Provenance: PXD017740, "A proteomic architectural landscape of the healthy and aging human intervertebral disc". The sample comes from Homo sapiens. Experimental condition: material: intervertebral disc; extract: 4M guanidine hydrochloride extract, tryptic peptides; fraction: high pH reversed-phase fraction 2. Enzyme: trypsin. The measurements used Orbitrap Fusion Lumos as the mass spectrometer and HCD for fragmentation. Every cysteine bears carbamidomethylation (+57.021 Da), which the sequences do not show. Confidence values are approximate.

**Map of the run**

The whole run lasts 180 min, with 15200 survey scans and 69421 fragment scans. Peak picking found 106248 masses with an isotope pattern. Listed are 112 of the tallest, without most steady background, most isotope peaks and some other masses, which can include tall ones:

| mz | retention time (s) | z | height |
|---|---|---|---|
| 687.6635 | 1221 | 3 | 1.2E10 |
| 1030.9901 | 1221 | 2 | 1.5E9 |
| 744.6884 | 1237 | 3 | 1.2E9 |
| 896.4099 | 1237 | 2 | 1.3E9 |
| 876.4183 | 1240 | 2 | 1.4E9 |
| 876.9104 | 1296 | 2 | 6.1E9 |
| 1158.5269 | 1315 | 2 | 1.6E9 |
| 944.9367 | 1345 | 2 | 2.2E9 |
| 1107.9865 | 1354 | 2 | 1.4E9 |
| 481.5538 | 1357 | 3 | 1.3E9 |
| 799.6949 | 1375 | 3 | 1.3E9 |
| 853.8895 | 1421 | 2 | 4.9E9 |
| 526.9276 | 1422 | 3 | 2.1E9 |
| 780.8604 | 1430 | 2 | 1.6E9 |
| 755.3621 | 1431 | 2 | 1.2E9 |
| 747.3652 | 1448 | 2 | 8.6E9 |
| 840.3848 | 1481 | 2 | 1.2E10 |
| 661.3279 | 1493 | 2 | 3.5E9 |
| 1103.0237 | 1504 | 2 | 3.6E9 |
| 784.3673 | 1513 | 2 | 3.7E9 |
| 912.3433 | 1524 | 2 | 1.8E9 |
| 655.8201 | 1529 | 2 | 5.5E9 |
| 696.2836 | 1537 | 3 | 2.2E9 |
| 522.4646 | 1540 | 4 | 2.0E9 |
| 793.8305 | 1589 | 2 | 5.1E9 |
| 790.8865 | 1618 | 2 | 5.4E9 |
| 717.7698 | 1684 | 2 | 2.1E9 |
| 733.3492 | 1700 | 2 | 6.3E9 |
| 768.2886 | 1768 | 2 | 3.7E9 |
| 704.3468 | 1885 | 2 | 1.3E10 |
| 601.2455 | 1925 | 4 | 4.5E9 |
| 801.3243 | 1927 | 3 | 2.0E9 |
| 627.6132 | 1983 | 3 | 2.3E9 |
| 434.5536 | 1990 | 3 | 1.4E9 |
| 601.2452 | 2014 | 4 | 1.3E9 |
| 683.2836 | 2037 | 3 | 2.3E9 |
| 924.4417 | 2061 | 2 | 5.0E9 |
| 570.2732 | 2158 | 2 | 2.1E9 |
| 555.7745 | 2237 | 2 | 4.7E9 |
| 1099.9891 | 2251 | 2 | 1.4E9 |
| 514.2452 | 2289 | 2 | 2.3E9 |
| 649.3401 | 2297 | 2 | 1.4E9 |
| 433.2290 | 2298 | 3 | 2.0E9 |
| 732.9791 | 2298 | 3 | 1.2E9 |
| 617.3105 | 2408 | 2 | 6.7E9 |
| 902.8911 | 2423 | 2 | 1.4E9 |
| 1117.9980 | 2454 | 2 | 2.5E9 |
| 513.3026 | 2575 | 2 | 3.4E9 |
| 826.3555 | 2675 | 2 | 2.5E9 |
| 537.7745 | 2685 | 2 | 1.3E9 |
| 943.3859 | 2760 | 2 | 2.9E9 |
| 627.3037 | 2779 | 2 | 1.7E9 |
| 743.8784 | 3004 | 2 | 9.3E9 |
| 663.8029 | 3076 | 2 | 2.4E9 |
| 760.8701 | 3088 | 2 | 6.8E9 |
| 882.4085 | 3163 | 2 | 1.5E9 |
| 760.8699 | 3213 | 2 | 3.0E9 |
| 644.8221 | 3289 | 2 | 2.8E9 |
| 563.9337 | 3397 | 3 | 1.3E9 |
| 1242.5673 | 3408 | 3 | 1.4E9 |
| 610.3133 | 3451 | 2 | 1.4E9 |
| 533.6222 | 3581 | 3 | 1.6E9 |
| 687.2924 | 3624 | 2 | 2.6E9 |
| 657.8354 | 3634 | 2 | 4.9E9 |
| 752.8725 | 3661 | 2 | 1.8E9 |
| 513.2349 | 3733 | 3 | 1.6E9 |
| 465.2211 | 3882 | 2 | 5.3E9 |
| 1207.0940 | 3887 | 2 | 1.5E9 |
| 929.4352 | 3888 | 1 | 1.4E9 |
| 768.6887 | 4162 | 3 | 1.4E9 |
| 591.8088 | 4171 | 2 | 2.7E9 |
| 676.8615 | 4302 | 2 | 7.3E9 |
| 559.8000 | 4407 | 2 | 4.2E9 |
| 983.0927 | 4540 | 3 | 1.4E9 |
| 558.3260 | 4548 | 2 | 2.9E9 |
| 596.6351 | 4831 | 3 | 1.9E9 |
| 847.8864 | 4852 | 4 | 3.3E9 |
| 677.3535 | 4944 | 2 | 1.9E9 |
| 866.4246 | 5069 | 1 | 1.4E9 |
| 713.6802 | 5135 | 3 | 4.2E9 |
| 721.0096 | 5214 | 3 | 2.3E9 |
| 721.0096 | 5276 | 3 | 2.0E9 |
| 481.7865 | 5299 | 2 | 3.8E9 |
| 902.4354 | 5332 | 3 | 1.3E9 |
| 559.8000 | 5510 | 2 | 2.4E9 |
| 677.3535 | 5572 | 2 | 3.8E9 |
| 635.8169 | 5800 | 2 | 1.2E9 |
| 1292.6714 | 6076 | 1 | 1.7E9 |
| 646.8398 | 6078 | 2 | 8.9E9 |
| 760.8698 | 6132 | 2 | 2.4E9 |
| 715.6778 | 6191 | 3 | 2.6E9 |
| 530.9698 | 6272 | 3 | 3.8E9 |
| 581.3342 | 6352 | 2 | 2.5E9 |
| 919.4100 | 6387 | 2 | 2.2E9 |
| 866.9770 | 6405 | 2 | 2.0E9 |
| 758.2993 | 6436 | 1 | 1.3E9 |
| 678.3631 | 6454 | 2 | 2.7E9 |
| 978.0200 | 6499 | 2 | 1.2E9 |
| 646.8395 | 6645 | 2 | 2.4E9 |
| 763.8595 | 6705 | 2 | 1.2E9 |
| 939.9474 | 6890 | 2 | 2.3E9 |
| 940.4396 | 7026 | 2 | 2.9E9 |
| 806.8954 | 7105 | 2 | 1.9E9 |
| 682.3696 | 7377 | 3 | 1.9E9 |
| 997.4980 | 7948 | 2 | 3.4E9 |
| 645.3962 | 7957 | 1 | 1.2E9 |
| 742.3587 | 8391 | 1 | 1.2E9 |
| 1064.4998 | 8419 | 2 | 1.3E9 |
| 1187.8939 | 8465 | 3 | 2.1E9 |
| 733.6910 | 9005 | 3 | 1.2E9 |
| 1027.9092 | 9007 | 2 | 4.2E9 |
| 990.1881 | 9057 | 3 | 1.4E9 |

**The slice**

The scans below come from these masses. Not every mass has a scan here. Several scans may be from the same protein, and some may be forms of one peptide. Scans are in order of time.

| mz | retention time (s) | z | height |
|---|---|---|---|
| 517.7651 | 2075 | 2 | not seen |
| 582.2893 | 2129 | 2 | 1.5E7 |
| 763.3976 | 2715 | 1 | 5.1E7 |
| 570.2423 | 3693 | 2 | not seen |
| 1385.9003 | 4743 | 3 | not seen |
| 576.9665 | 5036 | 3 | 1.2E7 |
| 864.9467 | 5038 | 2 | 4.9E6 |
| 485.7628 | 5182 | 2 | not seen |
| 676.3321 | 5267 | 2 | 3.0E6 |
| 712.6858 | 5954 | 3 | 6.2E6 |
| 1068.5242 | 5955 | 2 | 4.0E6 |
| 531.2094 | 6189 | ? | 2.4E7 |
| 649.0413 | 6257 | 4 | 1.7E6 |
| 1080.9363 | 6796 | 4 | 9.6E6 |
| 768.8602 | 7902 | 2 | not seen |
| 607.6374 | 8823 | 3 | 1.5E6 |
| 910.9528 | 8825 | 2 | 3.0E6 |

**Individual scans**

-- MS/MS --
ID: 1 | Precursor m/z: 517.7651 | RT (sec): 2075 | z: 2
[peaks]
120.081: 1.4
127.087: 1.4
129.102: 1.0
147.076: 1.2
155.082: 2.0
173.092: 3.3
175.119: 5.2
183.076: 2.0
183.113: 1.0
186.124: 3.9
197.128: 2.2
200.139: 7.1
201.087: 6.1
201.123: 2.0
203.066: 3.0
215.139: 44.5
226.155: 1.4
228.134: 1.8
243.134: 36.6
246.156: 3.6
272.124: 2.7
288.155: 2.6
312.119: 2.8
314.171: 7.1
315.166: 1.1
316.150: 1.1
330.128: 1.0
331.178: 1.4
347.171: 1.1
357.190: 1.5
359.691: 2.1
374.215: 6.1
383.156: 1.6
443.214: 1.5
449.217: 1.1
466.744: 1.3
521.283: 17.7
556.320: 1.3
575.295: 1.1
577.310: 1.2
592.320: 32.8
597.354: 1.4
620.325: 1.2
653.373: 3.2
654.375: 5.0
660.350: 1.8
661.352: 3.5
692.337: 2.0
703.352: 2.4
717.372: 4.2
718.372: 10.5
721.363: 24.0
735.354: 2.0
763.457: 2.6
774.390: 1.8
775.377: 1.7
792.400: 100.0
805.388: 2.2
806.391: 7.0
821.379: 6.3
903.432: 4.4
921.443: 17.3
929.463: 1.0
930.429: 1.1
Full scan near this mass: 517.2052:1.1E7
Ions assigned: 120.081 Imm-F | 173.092 Q[Deamidated]A-28 internal | 175.119 y1 | 201.087 Q[Deamidated]A internal | 215.139 a2 | 243.134 b2 | 246.156 y2 | 272.124 AEA internal | 312.119 Q[Deamidated]AE-18 internal | 314.171 b3 | 330.128 Q[Deamidated]AE internal | 347.171 AFQ internal | 357.190 y3-17 | 374.215 y3 | 443.214 b4 | 521.283 y4 | 575.295 y5-17 | 592.320 y5 | 703.352 y6-18 | 721.363 y6 | 774.390 y7-18 | 775.377 y7-17 | 792.400 y7 | 903.432 y8-18 | 921.443 y8
First choice: LQ[Deamidated]AEAFQAR [0.99]
From: Apolipoprotein E (APOE, P02649)

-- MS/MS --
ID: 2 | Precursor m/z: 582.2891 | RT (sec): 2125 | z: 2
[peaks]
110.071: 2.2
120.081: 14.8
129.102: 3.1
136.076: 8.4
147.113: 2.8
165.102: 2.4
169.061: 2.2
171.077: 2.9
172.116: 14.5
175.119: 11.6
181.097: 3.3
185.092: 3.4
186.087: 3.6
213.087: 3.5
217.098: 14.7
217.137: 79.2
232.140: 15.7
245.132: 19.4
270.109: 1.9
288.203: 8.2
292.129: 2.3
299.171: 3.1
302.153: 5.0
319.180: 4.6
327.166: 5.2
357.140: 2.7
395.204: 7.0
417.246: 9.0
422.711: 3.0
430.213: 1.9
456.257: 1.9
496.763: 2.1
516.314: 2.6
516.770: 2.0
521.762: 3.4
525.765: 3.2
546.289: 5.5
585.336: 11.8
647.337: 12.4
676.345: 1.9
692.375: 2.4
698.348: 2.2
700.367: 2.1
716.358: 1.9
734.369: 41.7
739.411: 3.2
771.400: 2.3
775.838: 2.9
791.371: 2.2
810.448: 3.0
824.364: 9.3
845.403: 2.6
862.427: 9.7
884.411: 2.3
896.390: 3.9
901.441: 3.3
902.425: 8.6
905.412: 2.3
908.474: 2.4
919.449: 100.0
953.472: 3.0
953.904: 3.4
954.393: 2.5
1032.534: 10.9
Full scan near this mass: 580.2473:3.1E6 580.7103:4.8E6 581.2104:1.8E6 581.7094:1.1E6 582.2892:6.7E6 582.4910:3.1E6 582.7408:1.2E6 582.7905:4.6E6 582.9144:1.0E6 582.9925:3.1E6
Ions assigned: 175.119 y1 | 186.087 GQ internal | 217.137 a2 | 245.132 b2 | 288.203 y2 | 299.171 LGQ internal | 302.153 b3 | 417.246 y3 | 422.711 y7-18(2+) | 430.213 b4 | 516.770 y9(2+) | 546.289 y4 | 647.337 y5 | 716.358 y6-18 | 734.369 y6 | 845.403 y7-17 | 862.427 y7 | 901.441 y8-18 | 902.425 y8-17 | 919.449 y8 | 1032.534 y9
First choice: MLGQSTEELR [0.99]
From: Apolipoprotein E (APOE, P02649)

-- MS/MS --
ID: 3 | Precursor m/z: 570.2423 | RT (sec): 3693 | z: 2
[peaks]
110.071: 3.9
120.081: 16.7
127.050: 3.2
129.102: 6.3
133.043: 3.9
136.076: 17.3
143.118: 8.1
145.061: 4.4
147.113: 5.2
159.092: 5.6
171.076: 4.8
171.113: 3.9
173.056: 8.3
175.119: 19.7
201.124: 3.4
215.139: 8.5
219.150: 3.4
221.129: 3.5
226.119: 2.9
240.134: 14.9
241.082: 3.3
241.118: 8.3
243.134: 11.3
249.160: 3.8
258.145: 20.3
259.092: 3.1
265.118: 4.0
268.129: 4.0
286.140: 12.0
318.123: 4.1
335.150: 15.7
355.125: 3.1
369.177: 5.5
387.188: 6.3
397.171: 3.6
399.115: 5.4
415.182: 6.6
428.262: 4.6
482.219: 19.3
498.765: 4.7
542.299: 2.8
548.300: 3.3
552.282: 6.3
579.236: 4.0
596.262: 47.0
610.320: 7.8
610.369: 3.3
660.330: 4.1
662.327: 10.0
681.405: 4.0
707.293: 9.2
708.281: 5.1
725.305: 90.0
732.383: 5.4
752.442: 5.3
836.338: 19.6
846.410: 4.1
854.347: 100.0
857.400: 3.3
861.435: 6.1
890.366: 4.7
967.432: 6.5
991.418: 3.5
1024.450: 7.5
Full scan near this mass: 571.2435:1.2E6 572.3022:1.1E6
Ions assigned: 120.081 Imm-F | 133.043 Imm-C(cam) | 143.118 GL-28 internal | 145.061 a2 | 171.113 GL internal | 173.056 b2 | 175.119 y1 | 215.139 LE-28 internal | 241.082 EE-18 internal | 243.134 LE internal | 258.145 a3 | 259.092 EE internal | 268.129 b3-18 | 286.140 b3 | 318.123 y2-17 | 335.150 y2 | 387.188 a4 | 397.171 b4-18 | 415.182 b4 | 482.219 y3 | 579.236 y4-17 | 596.262 y4 | 707.293 y5-18 | 708.281 y5-17 | 725.305 y5 | 836.338 y6-18 | 854.347 y6 | 967.432 y7 | 1024.450 y8
First choice: N[Deamidated]GLEENFCR [0.99]
From: Putative macrophage stimulating 1-like protein (MST1L, Q2TV78) (or a close relative)

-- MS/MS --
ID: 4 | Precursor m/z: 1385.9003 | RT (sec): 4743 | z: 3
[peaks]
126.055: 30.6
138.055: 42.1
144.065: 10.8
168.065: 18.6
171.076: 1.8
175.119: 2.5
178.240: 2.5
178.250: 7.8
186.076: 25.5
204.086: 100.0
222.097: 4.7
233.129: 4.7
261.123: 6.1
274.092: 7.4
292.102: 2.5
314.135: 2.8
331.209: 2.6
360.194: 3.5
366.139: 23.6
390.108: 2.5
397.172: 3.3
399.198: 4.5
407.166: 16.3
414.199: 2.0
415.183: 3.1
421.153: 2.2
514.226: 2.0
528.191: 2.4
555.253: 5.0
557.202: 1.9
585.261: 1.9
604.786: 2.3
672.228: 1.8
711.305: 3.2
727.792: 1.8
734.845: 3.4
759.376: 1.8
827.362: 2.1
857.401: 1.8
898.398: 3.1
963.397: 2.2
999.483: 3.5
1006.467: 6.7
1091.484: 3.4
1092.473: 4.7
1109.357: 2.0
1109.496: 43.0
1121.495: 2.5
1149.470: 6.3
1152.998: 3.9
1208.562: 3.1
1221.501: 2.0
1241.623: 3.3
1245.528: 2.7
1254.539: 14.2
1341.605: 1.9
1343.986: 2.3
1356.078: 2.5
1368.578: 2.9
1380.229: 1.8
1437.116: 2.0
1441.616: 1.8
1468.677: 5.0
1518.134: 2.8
Ions assigned: nothing assigned
First choice: unidentified

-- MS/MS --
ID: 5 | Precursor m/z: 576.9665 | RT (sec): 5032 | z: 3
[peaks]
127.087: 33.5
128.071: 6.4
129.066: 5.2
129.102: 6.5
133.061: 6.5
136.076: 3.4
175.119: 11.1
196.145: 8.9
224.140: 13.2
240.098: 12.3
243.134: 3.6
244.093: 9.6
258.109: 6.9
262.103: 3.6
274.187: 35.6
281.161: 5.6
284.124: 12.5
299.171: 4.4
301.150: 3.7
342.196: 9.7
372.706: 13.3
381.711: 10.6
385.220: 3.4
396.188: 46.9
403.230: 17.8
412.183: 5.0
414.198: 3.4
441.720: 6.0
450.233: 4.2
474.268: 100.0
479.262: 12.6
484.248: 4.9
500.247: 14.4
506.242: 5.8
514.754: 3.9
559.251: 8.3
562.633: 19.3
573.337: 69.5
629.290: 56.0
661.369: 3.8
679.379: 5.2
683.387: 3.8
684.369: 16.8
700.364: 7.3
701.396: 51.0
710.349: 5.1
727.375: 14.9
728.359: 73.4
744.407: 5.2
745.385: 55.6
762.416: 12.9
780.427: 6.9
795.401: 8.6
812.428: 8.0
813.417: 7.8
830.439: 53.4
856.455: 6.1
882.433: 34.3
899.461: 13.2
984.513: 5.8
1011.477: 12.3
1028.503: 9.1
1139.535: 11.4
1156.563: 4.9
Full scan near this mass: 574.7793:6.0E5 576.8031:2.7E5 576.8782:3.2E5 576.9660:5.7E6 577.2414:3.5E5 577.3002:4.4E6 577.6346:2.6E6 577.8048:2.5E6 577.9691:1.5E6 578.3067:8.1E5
Ions assigned: 175.119 y1 | 240.098 EQ-18 internal | 258.109 EQ internal | 274.187 y2 | 299.171 QVA internal | 301.150 K[Carbamyl]E internal | 342.196 y6-18(2+) | 385.220 b3 | 403.230 y3 | 441.720 b7-17(2+) | 450.233 b7(2+) | 474.268 y4 | 500.247 b4 | 506.242 b8-17(2+) | 514.754 b8(2+) | 573.337 y5 | 629.290 b5 | 683.387 y6-18 | 684.369 y6-17 | 700.364 a6 | 701.396 y6 | 710.349 b6-18 | 728.359 b6 | 812.428 y7-18 | 813.417 y7-17 | 830.439 y7 | 882.433 b7-17 | 899.461 b7 | 984.513 y8-17 | 1011.477 b8-17 | 1028.503 b8 | 1139.535 b9-17 | 1156.563 b9
First choice: DRLDEVK[Carbamyl]EQVAEVR [0.90]
From: Apolipoprotein E (APOE, P02649)

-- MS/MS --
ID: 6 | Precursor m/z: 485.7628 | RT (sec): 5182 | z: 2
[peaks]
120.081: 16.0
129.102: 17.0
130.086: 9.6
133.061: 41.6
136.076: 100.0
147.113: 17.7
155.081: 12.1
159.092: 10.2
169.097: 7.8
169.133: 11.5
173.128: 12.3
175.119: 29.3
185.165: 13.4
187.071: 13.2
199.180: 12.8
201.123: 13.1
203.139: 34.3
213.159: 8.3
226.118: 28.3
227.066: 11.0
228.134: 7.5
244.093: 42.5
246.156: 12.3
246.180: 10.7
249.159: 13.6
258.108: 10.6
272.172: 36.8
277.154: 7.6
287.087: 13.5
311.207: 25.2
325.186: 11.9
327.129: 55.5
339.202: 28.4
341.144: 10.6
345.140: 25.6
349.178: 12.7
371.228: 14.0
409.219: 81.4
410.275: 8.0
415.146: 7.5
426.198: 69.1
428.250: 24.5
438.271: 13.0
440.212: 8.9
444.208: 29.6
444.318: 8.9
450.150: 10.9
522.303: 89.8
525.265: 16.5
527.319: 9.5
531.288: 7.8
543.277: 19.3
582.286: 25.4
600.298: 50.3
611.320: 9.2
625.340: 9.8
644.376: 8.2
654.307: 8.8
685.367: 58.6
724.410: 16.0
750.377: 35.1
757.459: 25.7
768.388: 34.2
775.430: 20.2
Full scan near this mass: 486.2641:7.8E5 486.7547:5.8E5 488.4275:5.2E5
Ions assigned: 203.139 y2 | 226.118 GPA internal | 227.066 b2-17 | 244.093 b2 | 325.186 VGPA internal | 327.129 b3-18 | 339.202 GPAL internal | 345.140 b3 | 371.228 y4 | 426.198 b4-18 | 428.250 y5 | 444.208 b4 | 525.265 b5-18 | 527.319 y6 | 543.277 b5 | 582.286 b6-18 | 600.298 b6 | 750.377 b8-18 | 768.388 b8
First choice: DQTVVGPALA [0.99]
From: CCN family member 2 (CCN2, P29279)

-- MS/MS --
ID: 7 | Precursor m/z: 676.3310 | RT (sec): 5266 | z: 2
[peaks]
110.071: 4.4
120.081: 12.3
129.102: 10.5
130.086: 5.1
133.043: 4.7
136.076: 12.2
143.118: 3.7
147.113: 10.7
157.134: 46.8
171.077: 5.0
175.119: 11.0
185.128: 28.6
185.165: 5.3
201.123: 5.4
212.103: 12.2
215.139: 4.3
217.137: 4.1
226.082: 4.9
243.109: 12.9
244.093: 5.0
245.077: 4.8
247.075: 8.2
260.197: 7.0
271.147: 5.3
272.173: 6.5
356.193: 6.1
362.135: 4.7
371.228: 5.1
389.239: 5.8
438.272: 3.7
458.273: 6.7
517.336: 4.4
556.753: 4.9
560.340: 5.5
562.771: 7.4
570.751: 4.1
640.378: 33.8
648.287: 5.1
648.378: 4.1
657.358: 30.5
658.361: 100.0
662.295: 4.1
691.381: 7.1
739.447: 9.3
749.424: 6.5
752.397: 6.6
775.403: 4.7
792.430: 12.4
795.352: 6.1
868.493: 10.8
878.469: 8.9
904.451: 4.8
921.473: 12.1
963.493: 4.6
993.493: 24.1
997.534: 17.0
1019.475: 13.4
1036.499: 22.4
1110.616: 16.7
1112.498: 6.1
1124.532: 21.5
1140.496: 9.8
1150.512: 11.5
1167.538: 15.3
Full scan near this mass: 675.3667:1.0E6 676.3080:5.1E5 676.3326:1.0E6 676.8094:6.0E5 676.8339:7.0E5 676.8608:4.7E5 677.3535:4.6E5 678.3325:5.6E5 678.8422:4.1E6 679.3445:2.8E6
Ions assigned: 129.102 y1-18 | 130.086 y1-17 | 147.113 y1 | 157.134 a2 | 185.128 b2 | 260.197 y2 | 371.228 y3-18 | 389.239 y3 | 560.340 y4 | 691.381 y5 | 775.403 y6-17 | 792.430 y6 | 904.451 y7-17 | 921.473 y7 | 1019.475 y8-17 | 1036.499 y8 | 1150.512 y9-17 | 1167.538 y9
First choice: ALMDETMK[Carbamyl]ELK [0.90]
From: Apolipoprotein E (APOE, P02649)

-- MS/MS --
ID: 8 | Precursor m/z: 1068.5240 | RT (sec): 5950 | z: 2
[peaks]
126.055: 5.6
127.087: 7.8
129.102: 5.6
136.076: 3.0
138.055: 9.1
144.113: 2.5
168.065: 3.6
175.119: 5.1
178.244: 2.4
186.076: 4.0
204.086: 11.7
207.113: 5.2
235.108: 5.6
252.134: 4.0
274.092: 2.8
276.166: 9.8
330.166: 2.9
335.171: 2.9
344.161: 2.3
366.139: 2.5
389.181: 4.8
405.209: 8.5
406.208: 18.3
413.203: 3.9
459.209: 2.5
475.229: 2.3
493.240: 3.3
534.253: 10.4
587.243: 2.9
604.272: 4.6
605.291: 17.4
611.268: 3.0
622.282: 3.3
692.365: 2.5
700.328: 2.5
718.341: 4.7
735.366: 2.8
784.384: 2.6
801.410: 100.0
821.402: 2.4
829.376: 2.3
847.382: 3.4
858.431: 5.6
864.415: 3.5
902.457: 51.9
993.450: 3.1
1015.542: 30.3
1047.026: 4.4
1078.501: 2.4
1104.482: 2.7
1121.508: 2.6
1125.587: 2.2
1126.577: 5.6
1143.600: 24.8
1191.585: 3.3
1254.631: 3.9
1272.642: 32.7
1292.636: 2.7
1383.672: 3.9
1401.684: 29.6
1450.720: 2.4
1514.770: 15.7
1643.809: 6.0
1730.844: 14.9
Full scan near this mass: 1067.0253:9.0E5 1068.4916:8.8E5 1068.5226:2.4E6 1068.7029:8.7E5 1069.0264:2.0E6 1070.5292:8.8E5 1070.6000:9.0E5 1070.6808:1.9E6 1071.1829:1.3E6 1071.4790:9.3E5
Ions assigned: 136.076 Imm-Y | 175.119 y1 | 207.113 a2 | 235.108 b2 | 276.166 y2 | 330.166 SEL internal | 335.171 YK[Carbamyl] internal | 389.181 b3-17 | 405.209 y3 | 406.208 b3 | 459.209 SELE internal | 475.229 b4-18 | 493.240 b4 | 534.253 y4 | 604.272 b5-18 | 605.291 y5 | 622.282 b5 | 718.341 b6-17 | 735.366 b6 | 784.384 y7-17 | 801.410 y7 | 847.382 b7-17 | 864.415 b7 | 902.457 y8 | 993.450 b8 | 1015.542 y9 | 1104.482 b9-17 | 1121.508 b9 | 1125.587 y10-18 | 1126.577 y10-17 | 1143.600 y10 | 1254.631 y11-18 | 1272.642 y11 | 1383.672 y12-18 | 1401.684 y12 | 1514.770 y13 | 1643.809 y14 | 1730.844 y15
First choice: AYK[Carbamyl]SELEEQLTPVAEETR [0.90]
From: Apolipoprotein E (APOE, P02649)

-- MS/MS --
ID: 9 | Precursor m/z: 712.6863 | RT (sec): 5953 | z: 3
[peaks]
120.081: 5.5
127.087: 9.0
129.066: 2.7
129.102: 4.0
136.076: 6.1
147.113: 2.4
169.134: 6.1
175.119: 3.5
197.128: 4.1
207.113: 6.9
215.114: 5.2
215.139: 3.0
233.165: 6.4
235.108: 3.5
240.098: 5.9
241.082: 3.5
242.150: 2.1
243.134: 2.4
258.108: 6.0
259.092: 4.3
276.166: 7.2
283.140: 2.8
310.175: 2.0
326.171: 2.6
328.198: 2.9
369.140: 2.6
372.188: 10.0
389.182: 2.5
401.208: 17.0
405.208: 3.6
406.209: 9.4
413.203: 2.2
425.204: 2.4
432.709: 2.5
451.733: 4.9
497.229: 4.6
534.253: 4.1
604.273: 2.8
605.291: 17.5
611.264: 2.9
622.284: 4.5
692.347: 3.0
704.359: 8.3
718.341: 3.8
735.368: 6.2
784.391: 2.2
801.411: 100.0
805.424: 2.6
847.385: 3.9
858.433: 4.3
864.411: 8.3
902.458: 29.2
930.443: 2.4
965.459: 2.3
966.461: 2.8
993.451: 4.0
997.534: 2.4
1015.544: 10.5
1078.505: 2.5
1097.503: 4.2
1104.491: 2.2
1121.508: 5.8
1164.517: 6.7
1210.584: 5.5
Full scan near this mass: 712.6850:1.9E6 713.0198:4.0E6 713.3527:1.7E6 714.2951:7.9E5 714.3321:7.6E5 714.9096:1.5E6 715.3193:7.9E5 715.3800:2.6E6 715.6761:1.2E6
The same neutral mass as scan 8, at another charge and at about the same time. Shared peaks include that scan's y1, y2, y3, y4, y5, y7, y8 and y9.
Ions assigned: 136.076 Imm-Y | 169.134 PV-28 internal | 175.119 y1 | 197.128 PV internal | 207.113 a2 | 215.139 LT internal | 235.108 b2 | 240.098 EQ-18 internal | 241.082 EE-18 internal | 242.150 QL internal | 243.134 EL internal | 258.108 EQ internal | 259.092 EE internal | 276.166 y2 | 389.182 b3-17 | 401.208 y7(2+) | 405.208 y3 | 406.209 b3 | 432.709 b7(2+) | 451.733 y8(2+) | 497.229 b8(2+) | 534.253 y4 | 604.273 b5-18 | 605.291 y5 | 622.284 b5 | 692.347 y12-18(2+) | 704.359 y6 | 718.341 b6-17 | 735.368 b6 | 784.391 y7-17 | 801.411 y7 | 847.385 b7-17 | 864.411 b7 | 902.458 y8 | 965.459 a8 | 993.451 b8 | 997.534 y9-18 | 1015.544 y9 | 1104.491 b9-17 | 1121.508 b9
First choice: AYK[Carbamyl]SELEEQLTPVAEETR [0.65]; or [Carbamyl]-AYKSELEEQLTPVAEETR [0.20]
From: Apolipoprotein E (APOE, P02649)

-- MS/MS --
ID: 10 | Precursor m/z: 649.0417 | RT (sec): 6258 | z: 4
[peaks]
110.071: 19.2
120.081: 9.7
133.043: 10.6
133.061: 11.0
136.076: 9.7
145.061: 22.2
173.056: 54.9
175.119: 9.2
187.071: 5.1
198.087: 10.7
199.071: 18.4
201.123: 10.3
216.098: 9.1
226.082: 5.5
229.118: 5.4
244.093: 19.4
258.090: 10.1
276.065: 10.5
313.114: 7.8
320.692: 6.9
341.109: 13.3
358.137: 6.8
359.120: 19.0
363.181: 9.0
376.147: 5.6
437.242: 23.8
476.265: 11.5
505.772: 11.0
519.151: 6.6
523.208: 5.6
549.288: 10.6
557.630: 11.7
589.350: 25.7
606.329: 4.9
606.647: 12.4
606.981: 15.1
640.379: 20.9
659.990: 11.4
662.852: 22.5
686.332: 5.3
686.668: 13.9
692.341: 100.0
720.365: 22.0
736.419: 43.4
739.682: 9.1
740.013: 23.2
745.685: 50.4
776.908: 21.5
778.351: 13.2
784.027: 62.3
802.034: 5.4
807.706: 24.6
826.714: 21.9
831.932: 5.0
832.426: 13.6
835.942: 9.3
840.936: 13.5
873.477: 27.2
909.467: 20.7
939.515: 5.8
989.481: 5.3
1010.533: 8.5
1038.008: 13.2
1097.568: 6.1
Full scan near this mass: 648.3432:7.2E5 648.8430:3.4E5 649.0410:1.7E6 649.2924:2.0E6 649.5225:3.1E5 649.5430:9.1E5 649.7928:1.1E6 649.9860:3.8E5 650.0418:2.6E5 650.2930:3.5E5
Ions assigned: 110.071 Imm-H | 120.081 Imm-F | 133.043 Imm-C(cam) | 145.061 a2 | 173.056 b2 | 175.119 y1 | 187.071 AD internal | 201.123 LS internal | 216.098 a3 | 226.082 b3-18 | 229.118 LD internal | 244.093 b3 | 258.090 CP internal | 276.065 DC internal | 341.109 b4-18 | 359.120 b4 | 363.181 y3 | 437.242 y7(2+) | 476.265 y4 | 505.772 y8(2+) | 519.151 b5 | 523.208 PCHQ internal | 549.288 y9(2+) | 589.350 y5 | 606.647 y15(3+) | 606.981 y15(3+) isotope | 659.990 y16(3+) | 662.852 y11(2+) | 692.341 y17(3+) | 720.365 y12(2+) | 736.419 y6 | 745.685 y18(3+) | 776.908 y13(2+) | 784.027 y19(3+) | 807.706 y20(3+) | 826.714 y21(3+) | 831.932 y14-18(2+) | 832.426 y14-17(2+) | 840.936 y14(2+) | 873.477 y7 | 909.467 y15(2+) | 989.481 y16(2+) | 1010.533 y8 | 1038.008 y17(2+) | 1097.568 y9
First choice: N[Deamidated]GADCPCHQLDNLSHHFLIMGR [0.98]
From: Secreted frizzled-related protein 1 (SFRP1, Q8N474)

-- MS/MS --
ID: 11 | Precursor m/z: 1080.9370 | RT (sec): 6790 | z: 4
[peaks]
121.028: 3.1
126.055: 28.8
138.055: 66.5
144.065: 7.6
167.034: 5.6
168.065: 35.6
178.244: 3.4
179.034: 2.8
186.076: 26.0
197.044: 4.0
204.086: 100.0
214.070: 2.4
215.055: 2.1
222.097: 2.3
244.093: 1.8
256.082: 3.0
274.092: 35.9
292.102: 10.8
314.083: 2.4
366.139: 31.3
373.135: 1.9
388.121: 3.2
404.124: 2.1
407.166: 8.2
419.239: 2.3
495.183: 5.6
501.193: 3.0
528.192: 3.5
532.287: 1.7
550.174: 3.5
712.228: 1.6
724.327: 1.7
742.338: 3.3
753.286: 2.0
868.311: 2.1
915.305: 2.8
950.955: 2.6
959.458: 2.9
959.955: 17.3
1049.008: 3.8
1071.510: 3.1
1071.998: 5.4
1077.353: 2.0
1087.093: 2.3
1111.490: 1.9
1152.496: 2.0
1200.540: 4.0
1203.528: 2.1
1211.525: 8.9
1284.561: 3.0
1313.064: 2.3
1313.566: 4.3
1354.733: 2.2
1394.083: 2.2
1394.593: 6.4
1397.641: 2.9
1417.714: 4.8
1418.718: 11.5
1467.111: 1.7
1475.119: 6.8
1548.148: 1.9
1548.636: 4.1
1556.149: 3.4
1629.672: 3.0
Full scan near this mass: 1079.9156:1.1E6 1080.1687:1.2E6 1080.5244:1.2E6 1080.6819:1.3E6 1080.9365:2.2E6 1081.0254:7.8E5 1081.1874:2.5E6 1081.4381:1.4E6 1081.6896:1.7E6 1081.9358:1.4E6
Ions assigned: nothing assigned
First choice: unidentified

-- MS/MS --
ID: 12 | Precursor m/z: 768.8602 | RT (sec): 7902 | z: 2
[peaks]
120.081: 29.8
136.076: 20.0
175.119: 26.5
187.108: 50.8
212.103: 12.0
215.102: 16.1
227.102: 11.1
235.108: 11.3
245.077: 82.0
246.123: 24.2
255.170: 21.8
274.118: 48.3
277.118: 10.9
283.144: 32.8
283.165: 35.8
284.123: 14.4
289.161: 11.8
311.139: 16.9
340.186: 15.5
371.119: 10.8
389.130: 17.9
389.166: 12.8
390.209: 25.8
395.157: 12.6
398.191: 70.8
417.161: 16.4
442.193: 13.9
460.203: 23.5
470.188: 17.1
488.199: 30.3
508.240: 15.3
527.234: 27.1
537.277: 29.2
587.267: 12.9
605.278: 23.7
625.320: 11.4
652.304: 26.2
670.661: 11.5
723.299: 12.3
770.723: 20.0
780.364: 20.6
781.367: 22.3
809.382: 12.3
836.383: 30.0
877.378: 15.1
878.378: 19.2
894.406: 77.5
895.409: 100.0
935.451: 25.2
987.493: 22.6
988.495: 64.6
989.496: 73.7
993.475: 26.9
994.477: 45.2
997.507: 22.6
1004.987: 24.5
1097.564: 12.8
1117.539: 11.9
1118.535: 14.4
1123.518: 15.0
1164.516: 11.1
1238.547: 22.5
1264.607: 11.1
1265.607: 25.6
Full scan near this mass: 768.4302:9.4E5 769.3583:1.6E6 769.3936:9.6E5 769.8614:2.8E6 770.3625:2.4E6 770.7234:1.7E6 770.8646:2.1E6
Ions assigned: 120.081 Imm-F | 175.119 y1 | 246.123 a2 | 274.118 b2 | 987.493 y8 | 988.495 b8 | 989.496 b8 isotope
First choice: SWFEPLVEDMQR [0.90]
From: Apolipoprotein E (APOE, P02649)

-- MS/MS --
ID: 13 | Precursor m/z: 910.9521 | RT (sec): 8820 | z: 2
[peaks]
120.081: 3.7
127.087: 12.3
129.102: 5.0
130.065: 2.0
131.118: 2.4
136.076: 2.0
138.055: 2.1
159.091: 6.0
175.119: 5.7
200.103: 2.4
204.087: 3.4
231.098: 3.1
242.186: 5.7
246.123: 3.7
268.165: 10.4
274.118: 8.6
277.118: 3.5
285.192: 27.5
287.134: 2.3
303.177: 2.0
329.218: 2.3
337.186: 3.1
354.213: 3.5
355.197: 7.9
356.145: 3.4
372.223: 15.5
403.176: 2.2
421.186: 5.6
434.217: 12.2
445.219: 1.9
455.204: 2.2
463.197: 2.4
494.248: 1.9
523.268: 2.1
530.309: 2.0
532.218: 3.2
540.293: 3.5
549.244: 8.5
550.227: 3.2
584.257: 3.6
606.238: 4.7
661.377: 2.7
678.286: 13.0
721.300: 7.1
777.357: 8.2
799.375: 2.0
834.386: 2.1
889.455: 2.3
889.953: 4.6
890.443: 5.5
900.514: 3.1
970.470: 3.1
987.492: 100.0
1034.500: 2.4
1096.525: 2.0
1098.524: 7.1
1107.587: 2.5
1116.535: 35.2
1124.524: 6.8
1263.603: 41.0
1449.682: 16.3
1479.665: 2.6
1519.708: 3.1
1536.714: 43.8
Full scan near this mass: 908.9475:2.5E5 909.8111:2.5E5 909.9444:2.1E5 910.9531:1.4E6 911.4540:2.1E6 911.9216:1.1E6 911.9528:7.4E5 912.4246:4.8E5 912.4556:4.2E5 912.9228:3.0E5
Ions assigned: 120.081 Imm-F | 159.091 Imm-W | 175.119 y1 | 246.123 SW-28 internal | 268.165 b2-17 | 274.118 SW internal | 277.118 FE internal | 285.192 b2 | 303.177 y2 | 354.213 b3-18 | 355.197 b3-17 | 372.223 b3 | 403.176 SWF-18 internal | 421.186 SWF internal | 434.217 y3 | 445.219 K[Carbamyl]SW internal | 463.197 WFE internal | 494.248 y8(2+) | 532.218 y4-17 | 540.293 b4-18 | 549.244 y4 | 550.227 SWFE internal | 678.286 y5 | 777.357 y6 | 890.443 y7 | 970.470 y8-17 | 987.492 y8 | 1098.524 y9-18 | 1116.535 y9 | 1263.603 y10 | 1449.682 y11 | 1536.714 y12
First choice: LK[Carbamyl]SWFEPLVEDMQR [0.85]
From: Apolipoprotein E (APOE, P02649)

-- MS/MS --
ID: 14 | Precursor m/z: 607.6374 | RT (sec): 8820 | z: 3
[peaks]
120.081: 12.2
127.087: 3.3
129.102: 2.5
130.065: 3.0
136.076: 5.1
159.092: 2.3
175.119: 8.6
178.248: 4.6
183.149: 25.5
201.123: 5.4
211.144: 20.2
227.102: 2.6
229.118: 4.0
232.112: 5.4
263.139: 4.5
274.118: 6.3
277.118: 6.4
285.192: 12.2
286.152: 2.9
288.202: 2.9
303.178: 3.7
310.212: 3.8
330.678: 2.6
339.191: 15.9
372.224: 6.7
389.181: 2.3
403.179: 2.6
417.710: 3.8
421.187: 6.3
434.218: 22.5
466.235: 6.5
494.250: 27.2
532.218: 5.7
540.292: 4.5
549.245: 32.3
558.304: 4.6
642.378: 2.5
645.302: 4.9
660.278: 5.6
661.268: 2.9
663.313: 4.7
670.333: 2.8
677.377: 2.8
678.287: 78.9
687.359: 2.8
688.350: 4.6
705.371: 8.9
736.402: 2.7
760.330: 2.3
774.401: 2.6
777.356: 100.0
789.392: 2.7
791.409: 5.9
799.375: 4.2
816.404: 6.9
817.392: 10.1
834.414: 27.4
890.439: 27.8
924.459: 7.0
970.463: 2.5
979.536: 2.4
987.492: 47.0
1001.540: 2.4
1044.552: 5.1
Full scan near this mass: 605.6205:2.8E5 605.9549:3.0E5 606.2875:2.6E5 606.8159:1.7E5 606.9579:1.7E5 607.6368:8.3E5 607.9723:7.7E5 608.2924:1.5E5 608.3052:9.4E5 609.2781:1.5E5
Same neutral mass as scan 13, at another charge and at about the same time. A modification may sit on another residue here, which would move the fragments between the two sites. Recurring here: scan 13's y2, y3, y4, y5, y6, y7, y8 and y8(2+).
Ions assigned: 120.081 Imm-F | 129.102 a1 | 159.092 Imm-W | 175.119 y1 | 183.149 PL-28 internal | 201.123 VE-28 internal | 211.144 PL internal | 227.102 EP internal | 229.118 VE internal | 274.118 SW internal | 277.118 FE internal | 285.192 b2 | 286.152 y2-17 | 303.178 y2 | 310.212 PLV internal | 372.224 b3 | 389.181 y6(2+) | 403.179 SWF-18 internal | 417.710 b6(2+) | 421.187 SWF internal | 434.218 y3 | 466.235 b7(2+) | 494.250 y8(2+) | 532.218 y4-17 | 540.292 b4-18 | 549.245 y4 | 558.304 b4 | 660.278 y5-18 | 677.377 a5 | 678.287 y5 | 687.359 b5-18 | 688.350 b5-17 | 705.371 b5 | 760.330 y6-17 | 777.356 y6 | 816.404 b6-18 | 817.392 b6-17 | 834.414 b6 | 890.439 y7 | 970.463 y8-17 | 987.492 y8 | 1044.552 b8
First choice: [Carbamyl]-LKSWFEPLVEDMQR [0.55]; or LK[Carbamyl]SWFEPLVEDMQR [0.30]
From: Apolipoprotein E (APOE, P02649)

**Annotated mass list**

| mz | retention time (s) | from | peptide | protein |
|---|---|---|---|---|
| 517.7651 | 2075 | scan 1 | LQ[Deamidated]AEAFQAR | APOE |
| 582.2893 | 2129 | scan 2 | MLGQSTEELR | APOE |
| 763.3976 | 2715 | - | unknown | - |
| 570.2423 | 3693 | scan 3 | N[Deamidated]GLEENFCR | MST1L (or a close relative) |
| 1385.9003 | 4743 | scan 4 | unknown | - |
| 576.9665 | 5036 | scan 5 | DRLDEVK[Carbamyl]EQVAEVR | APOE |
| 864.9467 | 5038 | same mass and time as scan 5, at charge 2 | DRLDEVK[Carbamyl]EQVAEVR | APOE |
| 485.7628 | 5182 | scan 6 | DQTVVGPALA | CCN2 |
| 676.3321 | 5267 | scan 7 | ALMDETMK[Carbamyl]ELK | APOE |
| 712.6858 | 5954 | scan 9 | AYK[Carbamyl]SELEEQLTPVAEETR (site uncertain) | APOE |
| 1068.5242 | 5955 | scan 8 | AYK[Carbamyl]SELEEQLTPVAEETR | APOE |
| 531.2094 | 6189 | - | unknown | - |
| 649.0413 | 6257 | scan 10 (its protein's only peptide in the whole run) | N[Deamidated]GADCPCHQLDNLSHHFLIMGR | SFRP1 (rests on one peptide) |
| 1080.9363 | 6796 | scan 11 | unknown | - |
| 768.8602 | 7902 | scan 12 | SWFEPLVEDMQR | APOE |
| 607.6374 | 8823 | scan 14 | [Carbamyl]-LKSWFEPLVEDMQR (site uncertain) | APOE |
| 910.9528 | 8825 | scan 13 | LK[Carbamyl]SWFEPLVEDMQR | APOE |

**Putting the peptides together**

- Scans 1, 2, 5, 7, 8, 9, 12, 13 and 14: 7 peptides of Apolipoprotein E (APOE, P02649). These scans cover residues 80-108, 143-152, 245-258 and 270-292 of its 317 residues.